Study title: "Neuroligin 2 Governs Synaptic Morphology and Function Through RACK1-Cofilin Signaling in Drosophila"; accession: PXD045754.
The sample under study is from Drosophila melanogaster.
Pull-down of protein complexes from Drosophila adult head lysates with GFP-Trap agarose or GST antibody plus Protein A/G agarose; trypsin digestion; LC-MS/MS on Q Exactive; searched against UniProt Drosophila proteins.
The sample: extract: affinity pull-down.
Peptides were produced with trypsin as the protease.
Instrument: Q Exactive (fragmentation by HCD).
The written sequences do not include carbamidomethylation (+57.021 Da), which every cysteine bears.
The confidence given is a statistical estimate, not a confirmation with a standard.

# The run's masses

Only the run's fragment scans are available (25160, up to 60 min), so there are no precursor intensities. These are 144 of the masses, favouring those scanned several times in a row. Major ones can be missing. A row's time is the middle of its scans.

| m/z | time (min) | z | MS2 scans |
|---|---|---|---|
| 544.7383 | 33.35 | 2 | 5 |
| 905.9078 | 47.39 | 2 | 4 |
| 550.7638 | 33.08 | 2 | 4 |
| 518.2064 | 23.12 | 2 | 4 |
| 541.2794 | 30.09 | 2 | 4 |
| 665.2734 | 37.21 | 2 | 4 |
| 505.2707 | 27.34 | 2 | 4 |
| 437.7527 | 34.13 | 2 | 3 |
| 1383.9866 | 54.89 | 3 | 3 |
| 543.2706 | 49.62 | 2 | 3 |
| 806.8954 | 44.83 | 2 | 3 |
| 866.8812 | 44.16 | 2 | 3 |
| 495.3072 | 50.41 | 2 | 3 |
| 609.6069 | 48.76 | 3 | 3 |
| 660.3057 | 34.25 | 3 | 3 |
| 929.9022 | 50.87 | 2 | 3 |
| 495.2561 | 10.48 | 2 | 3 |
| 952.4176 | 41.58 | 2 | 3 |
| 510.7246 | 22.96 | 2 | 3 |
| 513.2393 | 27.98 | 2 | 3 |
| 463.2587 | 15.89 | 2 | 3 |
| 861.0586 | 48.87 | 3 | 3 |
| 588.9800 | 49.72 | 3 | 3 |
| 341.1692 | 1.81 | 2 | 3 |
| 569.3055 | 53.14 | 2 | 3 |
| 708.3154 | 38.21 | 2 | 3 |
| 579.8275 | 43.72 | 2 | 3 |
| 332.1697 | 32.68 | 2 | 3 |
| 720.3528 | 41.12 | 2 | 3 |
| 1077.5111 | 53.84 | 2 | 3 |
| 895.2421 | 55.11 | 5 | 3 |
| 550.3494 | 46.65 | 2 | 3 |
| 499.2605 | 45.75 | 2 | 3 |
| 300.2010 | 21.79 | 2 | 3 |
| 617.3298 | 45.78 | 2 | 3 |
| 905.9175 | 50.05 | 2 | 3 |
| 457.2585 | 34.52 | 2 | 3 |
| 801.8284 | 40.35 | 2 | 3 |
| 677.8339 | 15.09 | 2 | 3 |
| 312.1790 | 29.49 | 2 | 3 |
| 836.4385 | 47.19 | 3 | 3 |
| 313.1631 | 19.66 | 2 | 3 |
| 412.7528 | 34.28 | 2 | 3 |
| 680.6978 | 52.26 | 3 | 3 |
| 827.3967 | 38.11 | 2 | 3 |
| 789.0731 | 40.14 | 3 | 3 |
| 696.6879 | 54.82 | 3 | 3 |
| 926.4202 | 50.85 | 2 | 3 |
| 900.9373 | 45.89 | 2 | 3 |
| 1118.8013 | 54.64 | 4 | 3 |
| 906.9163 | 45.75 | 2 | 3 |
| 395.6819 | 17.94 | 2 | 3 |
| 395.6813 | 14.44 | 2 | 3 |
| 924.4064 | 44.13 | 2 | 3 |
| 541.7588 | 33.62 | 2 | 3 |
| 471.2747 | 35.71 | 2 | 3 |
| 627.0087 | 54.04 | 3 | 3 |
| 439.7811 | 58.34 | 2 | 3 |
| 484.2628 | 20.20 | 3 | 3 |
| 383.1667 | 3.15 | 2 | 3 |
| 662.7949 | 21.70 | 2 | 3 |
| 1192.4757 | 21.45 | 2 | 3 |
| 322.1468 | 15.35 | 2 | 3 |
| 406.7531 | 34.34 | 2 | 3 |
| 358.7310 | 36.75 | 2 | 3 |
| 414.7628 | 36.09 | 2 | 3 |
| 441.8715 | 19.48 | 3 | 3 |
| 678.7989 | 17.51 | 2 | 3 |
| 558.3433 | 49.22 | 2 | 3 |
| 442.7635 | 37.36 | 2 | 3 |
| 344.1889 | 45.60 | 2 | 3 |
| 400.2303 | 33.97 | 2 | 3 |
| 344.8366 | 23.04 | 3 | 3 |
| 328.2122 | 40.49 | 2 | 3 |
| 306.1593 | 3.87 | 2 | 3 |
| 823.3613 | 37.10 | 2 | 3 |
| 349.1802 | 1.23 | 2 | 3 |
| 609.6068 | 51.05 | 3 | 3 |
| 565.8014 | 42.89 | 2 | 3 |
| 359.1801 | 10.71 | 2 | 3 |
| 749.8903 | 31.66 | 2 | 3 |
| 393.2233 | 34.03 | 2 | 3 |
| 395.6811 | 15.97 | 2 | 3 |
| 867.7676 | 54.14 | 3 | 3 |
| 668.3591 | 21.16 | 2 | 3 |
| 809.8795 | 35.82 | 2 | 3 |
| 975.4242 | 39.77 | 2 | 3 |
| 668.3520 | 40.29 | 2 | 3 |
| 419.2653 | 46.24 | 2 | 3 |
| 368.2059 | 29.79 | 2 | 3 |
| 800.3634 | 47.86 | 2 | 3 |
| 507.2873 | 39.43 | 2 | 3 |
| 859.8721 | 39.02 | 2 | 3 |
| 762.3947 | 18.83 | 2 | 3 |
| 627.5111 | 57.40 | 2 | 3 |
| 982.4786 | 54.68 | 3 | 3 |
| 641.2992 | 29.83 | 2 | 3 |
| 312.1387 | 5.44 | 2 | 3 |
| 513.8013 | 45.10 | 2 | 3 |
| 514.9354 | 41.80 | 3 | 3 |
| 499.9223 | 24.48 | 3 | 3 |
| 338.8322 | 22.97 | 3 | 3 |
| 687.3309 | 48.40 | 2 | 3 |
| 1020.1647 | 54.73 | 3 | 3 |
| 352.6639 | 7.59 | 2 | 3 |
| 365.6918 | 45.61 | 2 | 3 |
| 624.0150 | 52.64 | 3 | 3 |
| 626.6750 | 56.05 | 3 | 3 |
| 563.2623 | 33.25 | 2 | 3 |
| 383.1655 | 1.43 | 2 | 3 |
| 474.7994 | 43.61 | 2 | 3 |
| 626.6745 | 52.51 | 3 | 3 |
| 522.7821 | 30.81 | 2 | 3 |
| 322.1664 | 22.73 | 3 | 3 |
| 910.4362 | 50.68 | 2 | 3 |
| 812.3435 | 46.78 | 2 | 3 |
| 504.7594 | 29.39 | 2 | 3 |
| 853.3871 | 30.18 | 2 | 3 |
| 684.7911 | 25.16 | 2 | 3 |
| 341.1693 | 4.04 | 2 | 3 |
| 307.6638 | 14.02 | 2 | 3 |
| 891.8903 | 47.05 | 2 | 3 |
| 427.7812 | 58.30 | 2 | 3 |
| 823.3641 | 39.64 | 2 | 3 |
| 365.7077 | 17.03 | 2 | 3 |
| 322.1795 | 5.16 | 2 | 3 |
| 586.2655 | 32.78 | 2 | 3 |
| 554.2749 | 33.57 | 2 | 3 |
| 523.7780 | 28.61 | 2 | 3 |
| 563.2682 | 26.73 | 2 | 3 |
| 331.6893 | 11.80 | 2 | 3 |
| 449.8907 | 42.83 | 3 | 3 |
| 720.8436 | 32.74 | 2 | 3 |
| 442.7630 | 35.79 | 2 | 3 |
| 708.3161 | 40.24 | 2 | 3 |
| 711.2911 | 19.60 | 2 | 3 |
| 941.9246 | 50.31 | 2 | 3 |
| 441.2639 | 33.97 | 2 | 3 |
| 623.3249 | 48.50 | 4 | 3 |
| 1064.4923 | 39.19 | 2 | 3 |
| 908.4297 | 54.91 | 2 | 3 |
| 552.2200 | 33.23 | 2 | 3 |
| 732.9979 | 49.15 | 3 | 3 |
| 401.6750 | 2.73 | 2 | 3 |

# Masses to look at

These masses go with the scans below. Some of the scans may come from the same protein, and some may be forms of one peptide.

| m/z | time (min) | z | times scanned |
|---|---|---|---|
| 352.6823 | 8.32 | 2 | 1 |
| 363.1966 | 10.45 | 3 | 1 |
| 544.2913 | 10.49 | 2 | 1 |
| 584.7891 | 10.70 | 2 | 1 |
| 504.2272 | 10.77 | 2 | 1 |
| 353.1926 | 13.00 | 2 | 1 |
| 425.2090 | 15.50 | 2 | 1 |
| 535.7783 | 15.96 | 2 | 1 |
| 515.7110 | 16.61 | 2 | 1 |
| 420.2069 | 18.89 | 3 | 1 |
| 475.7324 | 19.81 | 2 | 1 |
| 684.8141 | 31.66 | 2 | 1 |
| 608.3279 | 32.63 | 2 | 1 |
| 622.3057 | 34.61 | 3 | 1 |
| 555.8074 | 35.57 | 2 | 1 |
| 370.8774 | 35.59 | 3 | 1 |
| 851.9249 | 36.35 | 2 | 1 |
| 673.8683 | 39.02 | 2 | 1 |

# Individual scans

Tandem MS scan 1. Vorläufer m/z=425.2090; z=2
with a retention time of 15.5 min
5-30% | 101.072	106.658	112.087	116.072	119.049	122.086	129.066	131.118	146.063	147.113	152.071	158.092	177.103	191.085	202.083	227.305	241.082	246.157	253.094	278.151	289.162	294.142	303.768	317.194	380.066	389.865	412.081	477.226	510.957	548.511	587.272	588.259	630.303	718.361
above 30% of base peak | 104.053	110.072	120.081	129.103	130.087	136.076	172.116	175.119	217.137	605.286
Plausible peptides: {"MIQCAAR": "near certain"}
Annotated peaks: 175.119 y1; 217.137 a2; 104.053 imm(M); 605.286 y5; 477.226 y4; 158.092 y1-NH3; 317.194 y3; 101.072 imm(Q); 588.259 y5-NH3; 246.157 y2; 112.087 imm(R-NH3)

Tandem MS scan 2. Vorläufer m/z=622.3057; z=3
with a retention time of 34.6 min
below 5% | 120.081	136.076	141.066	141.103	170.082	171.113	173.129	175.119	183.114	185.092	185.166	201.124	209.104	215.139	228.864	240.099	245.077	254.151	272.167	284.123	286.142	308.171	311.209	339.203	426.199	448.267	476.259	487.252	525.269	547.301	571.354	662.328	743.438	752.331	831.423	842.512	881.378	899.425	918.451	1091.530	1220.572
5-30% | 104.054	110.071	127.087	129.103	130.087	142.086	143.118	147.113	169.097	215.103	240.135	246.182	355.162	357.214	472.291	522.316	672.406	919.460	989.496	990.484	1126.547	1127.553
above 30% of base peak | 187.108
Plausible peptides: {"DVADPAAVHASGNGLDEVK": "near certain"}
Annotated peaks: 187.108 a2; 215.103 b2; 169.097 int(PA); 240.135 int(PAA); 110.071 imm(H); 147.113 y1; 129.103 y1-H2O; 130.087 y1-NH3; 143.118 int(VA-CO); 989.496 y10; 1127.553 y11 M+1; 246.182 y2; 357.214 y3-H2O; 919.460 y9 M+1; 1126.547 y11; 355.162 int(ADPA); 171.113 int(VA); 918.451 y9; 284.123 int(ADP); 141.103 int(PA-CO); 209.104 int(HA); 339.203 int(PAAV); 245.077 int(DE); 286.142 b3; 1091.530 b12; 547.301 int(PAAVHA); 308.171 int(AVH); 476.259 int(PAAVH); 831.423 y8

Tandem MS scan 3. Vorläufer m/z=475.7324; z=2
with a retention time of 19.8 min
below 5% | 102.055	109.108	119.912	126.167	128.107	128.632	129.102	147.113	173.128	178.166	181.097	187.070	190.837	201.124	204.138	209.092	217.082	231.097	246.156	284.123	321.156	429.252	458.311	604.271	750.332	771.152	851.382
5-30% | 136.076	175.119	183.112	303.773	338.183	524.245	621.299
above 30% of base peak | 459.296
Plausible peptides: {"VTEPGEYR": "near certain"}
Annotated peaks: 621.299 y5; 183.112 b2-H2O; 338.183 y2; 524.245 y4; 175.119 y1; 136.076 imm(Y); 102.055 imm(E); 851.382 y7; 201.124 b2; 750.332 y6; 604.271 y5-NH3; 173.128 a2; 284.123 int(EPG); 321.156 y2-NH3

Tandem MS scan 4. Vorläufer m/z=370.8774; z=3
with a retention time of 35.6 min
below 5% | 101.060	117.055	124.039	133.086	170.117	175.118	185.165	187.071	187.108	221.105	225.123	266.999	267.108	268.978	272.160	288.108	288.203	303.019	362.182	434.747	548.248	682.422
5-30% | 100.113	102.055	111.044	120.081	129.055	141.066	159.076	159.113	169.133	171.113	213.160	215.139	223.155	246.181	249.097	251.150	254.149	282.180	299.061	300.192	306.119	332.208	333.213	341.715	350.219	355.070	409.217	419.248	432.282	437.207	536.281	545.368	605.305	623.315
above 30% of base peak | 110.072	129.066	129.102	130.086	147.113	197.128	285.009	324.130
Plausible peptides: {"EIGEHLVSVK": "near certain"}
Annotated peaks: 110.072 imm(H); 130.086 y1-NH3; 147.113 y1; 324.130 int(GEH); 129.102 y1-H2O; 306.119 int(GEH-H2O); 333.213 y3; 215.139 a2; 432.282 y4; 341.715 y6 2+; 545.368 y5; 102.055 a1; 246.181 y2; 300.192 int(LVS); 350.219 int(HLV); 282.180 int(LVS-H2O); 682.422 y6; 225.123 b2-H2O; 548.248 b5-H2O; 434.747 y8 2+; 272.160 a3

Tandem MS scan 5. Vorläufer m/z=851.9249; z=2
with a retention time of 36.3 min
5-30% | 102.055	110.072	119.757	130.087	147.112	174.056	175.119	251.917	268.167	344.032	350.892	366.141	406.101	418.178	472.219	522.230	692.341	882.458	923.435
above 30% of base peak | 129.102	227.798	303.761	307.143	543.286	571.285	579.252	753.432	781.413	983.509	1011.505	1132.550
Plausible peptides: {"ERDAVPITEIGSQCK": "near certain"}
Annotated peaks: 571.285 b5; 307.143 y2; 543.286 a5; 129.102 y1-H2O; 1011.505 b9; 579.252 y5; 781.413 b7; 983.509 a9; 1132.550 y10; 147.112 y1; 472.219 b4; 102.055 a1; 692.341 y6; 882.458 b8; 522.230 y4; 130.087 y1-NH3; 418.178 y3-NH3

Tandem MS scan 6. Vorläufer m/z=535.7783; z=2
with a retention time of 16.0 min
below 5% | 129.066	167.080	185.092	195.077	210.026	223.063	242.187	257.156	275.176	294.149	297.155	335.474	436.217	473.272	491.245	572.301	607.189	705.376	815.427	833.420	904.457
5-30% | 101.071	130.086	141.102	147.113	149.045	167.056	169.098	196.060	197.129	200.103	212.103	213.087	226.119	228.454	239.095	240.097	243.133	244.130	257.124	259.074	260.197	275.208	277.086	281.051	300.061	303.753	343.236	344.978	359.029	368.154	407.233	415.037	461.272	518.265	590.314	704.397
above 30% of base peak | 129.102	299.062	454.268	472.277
Plausible peptides: {"(-17.03)-QGAQIEADKK": "near certain"}
Annotated peaks: 129.102 y1-H2O; 147.113 y1; 368.154 b4; 275.208 y2; 130.086 y1-NH3; 240.097 b3; 101.071 imm(Q); 212.103 a3; 590.314 y5; 461.272 y4; 572.301 y5-H2O

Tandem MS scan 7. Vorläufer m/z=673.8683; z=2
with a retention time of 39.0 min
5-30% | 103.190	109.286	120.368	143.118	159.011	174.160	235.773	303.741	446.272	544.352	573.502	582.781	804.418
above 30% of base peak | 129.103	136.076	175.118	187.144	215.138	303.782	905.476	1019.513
Plausible peptides: {"TLLNTQETGLTR": "near certain"}
Annotated peaks: 187.144 a2; 215.138 b2; 905.476 y8; 1019.513 y9; 175.118 y1; 804.418 y7; 446.272 y4

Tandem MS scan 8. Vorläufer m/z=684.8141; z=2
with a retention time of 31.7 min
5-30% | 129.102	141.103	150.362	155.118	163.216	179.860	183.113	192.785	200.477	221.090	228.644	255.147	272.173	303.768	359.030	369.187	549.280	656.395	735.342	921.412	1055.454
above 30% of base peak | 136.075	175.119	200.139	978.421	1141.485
Plausible peptides: {"NIYGGEGEYNPR": "near certain"}
Annotated peaks: 200.139 a2; 136.075 imm(Y); 978.421 y9; 1141.485 y10; 175.119 y1; 735.342 y6; 255.147 y2-NH3; 549.280 y4; 272.173 y2; 921.412 y8; 369.187 y3-NH3; 221.090 int(YG)

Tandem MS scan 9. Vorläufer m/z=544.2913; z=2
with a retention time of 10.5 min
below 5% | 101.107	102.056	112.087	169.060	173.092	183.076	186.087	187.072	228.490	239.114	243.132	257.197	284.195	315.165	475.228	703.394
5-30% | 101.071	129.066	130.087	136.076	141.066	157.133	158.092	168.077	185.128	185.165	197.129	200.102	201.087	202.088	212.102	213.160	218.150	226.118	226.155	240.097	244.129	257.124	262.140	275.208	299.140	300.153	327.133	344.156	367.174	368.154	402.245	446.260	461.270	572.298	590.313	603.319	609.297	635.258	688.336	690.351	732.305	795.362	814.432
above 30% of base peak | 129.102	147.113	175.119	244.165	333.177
Against scan 6, this peptide measures about 17.03 Da heavier. The peaks in common include scan 6's y1, y2, y4 and y5. Moved by the same mass: scan 6's b3 to 257.124.
Plausible peptides: {"QGAQIEADKK": "near certain"}
Annotated peaks: 129.102 y1-H2O; 147.113 y1; 130.087 y1-NH3; 257.124 b3; 275.208 y2; 101.071 a1; 367.174 b4-H2O; 368.154 b4-NH3; 240.097 b3-NH3; 795.362 b8-H2O; 158.092 a2; 461.270 y4; 590.313 y5; 168.077 b2-H2O; 814.432 y7-NH3; 572.298 y5-H2O; 609.297 b6-H2O; 239.114 b3-H2O; 703.394 y6; 257.197 y2-H2O; 315.165 int(ADK); 186.087 b2; 169.060 b2-NH3; 101.107 imm(K); 102.056 imm(E)

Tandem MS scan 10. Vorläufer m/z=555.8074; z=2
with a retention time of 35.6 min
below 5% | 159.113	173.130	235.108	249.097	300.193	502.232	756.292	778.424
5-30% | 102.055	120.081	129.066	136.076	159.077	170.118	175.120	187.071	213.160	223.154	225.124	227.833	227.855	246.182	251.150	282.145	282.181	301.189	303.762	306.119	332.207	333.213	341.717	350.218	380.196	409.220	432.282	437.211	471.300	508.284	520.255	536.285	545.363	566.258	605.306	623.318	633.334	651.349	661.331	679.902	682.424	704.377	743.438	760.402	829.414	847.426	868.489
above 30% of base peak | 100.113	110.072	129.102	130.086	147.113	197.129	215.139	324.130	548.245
Same neutral mass as scan 4, in a different charge state and at about the same time. The peaks in common include that scan's y1, y2, y3, y4, y5, y6 and y6 2+.
Plausible peptides: {"EIGEHLVSVK": "very likely"}
Annotated peaks: 215.139 a2; 147.113 y1; 130.086 y1-NH3; 129.102 y1-H2O; 110.072 imm(H); 324.130 int(GEH); 548.245 b5-H2O; 437.211 int(IGEH); 333.213 y3; 102.055 a1; 661.331 b6-H2O; 432.282 y4; 545.363 y5; 225.124 b2-H2O; 868.489 y8; 251.150 int(HL); 566.258 b5; 246.182 y2; 341.717 y6 2+; 682.424 y6; 760.402 b7-H2O; 306.119 int(GEH-H2O); 187.071 int(GE); 223.154 int(HL-CO); 380.196 int(EHL); 350.218 int(HLV); 213.160 int(LV); 847.426 b8-H2O; 282.181 int(LVS-H2O); 159.077 int(GE-CO); 282.145 b3-H2O; 300.193 int(LVS)

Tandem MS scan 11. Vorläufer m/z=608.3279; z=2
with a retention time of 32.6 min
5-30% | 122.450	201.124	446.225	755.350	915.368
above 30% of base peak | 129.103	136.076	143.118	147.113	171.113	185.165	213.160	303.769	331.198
Plausible peptides: {"VLVEETVDPSK": "very likely"}
Annotated peaks: 331.198 y3; 185.165 a2; 213.160 b2; 147.113 y1; 129.103 y1-H2O; 446.225 y4; 201.124 int(TV)

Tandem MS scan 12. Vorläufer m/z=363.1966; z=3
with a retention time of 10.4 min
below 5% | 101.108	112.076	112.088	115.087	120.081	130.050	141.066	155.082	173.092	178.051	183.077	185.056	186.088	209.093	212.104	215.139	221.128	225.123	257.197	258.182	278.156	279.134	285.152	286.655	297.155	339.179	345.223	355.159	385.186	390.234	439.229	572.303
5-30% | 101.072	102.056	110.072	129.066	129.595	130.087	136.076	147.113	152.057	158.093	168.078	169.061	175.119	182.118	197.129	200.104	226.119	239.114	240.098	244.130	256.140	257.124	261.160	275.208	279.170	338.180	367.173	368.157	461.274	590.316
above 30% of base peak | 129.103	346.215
The same neutral mass as scan 9, at another charge and at about the same time. Recurring here: that scan's b2, b3, y1, y2, y4 and y5.
Plausible peptides: {"QGAQIEADKK": "near certain"}
Annotated peaks: 129.103 y1-H2O; 367.173 b4-H2O; 147.113 y1; 275.208 y2; 102.056 imm(E); 257.124 b3; 130.087 y1-NH3; 101.072 a1; 239.114 b3-H2O; 240.098 b3-NH3; 461.274 y4; 168.078 b2-H2O; 368.157 b4-NH3; 129.595 y2-NH3 2+; 169.061 b2-NH3; 158.093 a2; 590.316 y5; 572.303 y5-H2O; 390.234 y3; 286.655 y5-H2O 2+; 257.197 y2-H2O; 385.186 b4; 186.088 b2; 258.182 y2-NH3; 101.108 imm(K)

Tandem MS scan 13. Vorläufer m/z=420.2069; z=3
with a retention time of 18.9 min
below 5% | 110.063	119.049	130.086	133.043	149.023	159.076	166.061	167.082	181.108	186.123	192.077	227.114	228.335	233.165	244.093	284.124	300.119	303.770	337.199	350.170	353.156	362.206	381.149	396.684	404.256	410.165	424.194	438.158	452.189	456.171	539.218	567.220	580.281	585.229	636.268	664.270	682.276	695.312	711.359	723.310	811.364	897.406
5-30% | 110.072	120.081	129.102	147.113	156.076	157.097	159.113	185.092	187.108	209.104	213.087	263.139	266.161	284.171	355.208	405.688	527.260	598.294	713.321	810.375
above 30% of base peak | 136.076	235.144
Plausible peptides: {"VYVSPDAGDAHK": "near certain"}
Annotated peaks: 136.076 imm(Y); 235.144 a2; 110.072 imm(H); 713.321 y7; 263.139 b2; 598.294 y6; 213.087 int(PD); 284.171 y2; 209.104 int(AH); 129.102 y1-H2O; 355.208 y3; 185.092 int(SP); 266.161 y2-H2O; 159.113 int(VS-CO); 527.260 y5; 157.097 int(SP-CO); 405.688 y8 2+; 187.108 int(VS); 810.375 y8; 147.113 y1; 300.119 int(SPD); 130.086 y1-NH3; 381.149 int(GDAH); 897.406 y9; 350.170 int(YVS); 695.312 y7-H2O; 396.684 y8-H2O 2+; 456.171 int(PDAGD); 284.124 int(PDA); 362.206 b3; 244.093 int(DAG); 181.108 int(AH-CO); 167.082 int(SP-H2O); 337.199 y3-H2O

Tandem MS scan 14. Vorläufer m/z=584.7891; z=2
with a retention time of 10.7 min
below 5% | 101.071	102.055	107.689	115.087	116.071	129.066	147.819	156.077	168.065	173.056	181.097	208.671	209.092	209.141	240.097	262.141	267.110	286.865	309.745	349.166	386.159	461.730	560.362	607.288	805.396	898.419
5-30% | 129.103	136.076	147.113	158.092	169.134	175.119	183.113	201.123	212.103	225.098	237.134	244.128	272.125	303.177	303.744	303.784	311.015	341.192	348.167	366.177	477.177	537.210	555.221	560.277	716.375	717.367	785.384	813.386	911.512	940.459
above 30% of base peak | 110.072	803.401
Plausible peptides: {"EVHSGVQEGAR": "near certain"}
Annotated peaks: 110.072 imm(H); 803.401 y8; 716.375 y7; 175.119 y1; 201.123 a2; 303.177 y3; 225.098 int(HS); 348.167 b3-H2O; 940.459 y9; 158.092 y1-NH3; 560.277 y5; 366.177 b3; 785.384 y8-H2O; 237.134 int(VH); 244.128 int(SGV); 101.071 imm(Q); 461.730 y9-H2O 2+; 129.066 int(GA); 209.141 int(VH-CO); 102.055 a1

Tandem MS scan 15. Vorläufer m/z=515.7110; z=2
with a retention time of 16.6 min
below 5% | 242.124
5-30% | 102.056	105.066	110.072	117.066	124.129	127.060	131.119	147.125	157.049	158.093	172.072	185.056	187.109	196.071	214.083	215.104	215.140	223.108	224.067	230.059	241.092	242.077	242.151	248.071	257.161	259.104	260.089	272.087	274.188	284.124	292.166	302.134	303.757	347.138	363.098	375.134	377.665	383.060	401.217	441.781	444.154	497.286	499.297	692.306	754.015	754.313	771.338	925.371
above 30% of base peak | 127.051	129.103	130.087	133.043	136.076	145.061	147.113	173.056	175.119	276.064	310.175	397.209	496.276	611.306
Plausible peptides: {"DGSCDVSYK": "near certain"}
Annotated peaks: 147.113 y1; 397.209 y3; 129.103 y1-H2O; 145.061 a2; 130.087 y1-NH3; 310.175 y2; 136.076 imm(Y); 173.056 b2; 611.306 y5; 133.043 imm(C(cam)); 276.064 int(CD); 496.276 y4; 771.338 y6; 375.134 int(CDV); 363.098 int(SCD); 248.071 int(SC); 187.109 int(VS); 302.134 int(DVS); 215.104 int(DV); 260.089 b3; 242.077 b3-H2O; 284.124 int(DVS-H2O); 292.166 y2-H2O; 754.313 y6-NH3; 230.059 int(SC-H2O)

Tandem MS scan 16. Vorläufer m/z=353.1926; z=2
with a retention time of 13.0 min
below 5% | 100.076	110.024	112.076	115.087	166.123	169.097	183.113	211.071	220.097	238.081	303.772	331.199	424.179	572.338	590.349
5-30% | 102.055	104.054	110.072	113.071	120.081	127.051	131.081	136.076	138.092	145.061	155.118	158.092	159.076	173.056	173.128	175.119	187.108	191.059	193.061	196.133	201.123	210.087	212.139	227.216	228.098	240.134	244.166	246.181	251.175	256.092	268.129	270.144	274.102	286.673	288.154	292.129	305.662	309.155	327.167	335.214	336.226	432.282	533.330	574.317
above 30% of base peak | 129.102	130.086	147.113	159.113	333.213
Plausible peptides: {"DGTVSVK": "near certain"}
Annotated peaks: 147.113 y1; 129.102 y1-H2O; 130.086 y1-NH3; 333.213 y3; 159.113 int(VS-CO); 246.181 y2; 432.282 y4; 145.061 a2; 173.128 int(TV-CO); 187.108 int(VS); 173.056 b2; 201.123 int(TV); 286.673 y6-H2O 2+; 131.081 int(GT-CO); 270.144 int(TVS-H2O); 159.076 int(GT); 256.092 b3-H2O; 533.330 y5; 288.154 int(TVS); 274.102 b3; 169.097 int(VS-H2O); 572.338 y6-H2O; 590.349 y6; 183.113 int(TV-H2O)

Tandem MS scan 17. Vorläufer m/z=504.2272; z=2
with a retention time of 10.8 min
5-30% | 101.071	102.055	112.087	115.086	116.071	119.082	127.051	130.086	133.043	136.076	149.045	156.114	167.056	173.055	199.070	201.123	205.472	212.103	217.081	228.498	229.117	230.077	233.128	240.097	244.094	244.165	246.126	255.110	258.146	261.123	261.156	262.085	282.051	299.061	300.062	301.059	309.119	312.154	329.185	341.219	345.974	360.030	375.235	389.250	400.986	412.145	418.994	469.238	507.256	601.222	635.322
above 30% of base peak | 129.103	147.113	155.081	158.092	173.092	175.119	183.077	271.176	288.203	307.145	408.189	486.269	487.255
Plausible peptides: {"EAGDGAVTCK": "very likely"}
Annotated peaks: 307.145 y2; 129.103 y1-H2O; 408.189 y3; 173.092 a2; 147.113 y1; 183.077 b2-H2O; 130.086 y1-NH3; 102.055 a1; 230.077 int(GDG); 507.256 y4; 635.322 y6; 412.145 b5-H2O; 240.097 b3-H2O; 133.043 imm(C(cam)); 244.094 int(AGD)

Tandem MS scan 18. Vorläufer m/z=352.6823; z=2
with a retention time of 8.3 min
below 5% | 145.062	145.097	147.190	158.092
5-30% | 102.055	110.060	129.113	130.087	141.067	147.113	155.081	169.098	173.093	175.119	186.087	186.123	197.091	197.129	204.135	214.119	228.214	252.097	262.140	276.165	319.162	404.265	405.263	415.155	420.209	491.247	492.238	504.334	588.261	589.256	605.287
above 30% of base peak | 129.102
Plausible peptides: {"VNATGDK": "near certain"}
Annotated peaks: 129.102 y1-H2O; 319.162 y3; 147.113 y1; 420.209 y4; 130.087 y1-NH3; 491.247 y5; 262.140 y2; 605.287 y6; 197.091 b2-NH3; 214.119 b2; 186.123 a2; 588.261 y6-NH3

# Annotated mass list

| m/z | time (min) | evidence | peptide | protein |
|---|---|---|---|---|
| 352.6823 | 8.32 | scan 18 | VNATGDK | cher |
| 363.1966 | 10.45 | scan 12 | QGAQIEADKK | Gart |
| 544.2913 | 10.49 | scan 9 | QGAQIEADKK | Gart |
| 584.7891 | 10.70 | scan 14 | EVHSGVQEGAR | a variant or close relative of Gart |
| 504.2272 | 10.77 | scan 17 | EAGDGAVTCK | cher |
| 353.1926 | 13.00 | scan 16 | DGTVSVK | cher |
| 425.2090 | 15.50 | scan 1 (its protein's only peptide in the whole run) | MIQCAAR | ry (rests on one peptide) |
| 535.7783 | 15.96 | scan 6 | (-17.03)-QGAQIEADKK | Gart |
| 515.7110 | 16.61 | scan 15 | DGSCDVSYK | cher |
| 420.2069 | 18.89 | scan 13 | VYVSPDAGDAHK | cher |
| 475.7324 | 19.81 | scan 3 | VTEPGEYR | cher |
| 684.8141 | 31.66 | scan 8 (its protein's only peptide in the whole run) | NIYGGEGEYNPR | GstE13 (rests on one peptide) |
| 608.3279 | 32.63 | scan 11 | VLVEETVDPSK | cher |
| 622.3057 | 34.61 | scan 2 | DVADPAAVHASGNGLDEVK | cher |
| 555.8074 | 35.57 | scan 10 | EIGEHLVSVK | cher |
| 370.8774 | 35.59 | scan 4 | EIGEHLVSVK | cher |
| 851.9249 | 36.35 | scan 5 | ERDAVPITEIGSQCK | cher |
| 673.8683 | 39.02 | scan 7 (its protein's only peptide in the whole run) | TLLNTQETGLTR | mfrn (rests on one peptide) |

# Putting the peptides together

- Scans 2, 3, 4, 5, 10, 11, 13, 15, 16, 17 and 18: 10 peptides of Filamin-A (cher, Q9VEN1). These scans cover residues 1020-1030, 1250-1259, 1388-1394, 1579-1588, 1713-1727, 1856-1872, 1889-1900, 1989-2007 and 2077-2083 of its 2210 residues.
- Scans 6, 9, 12 and 14: 2 peptides of Trifunctional purine biosynthetic protein adenosine-3 (Gart, P00967) or of its close relatives.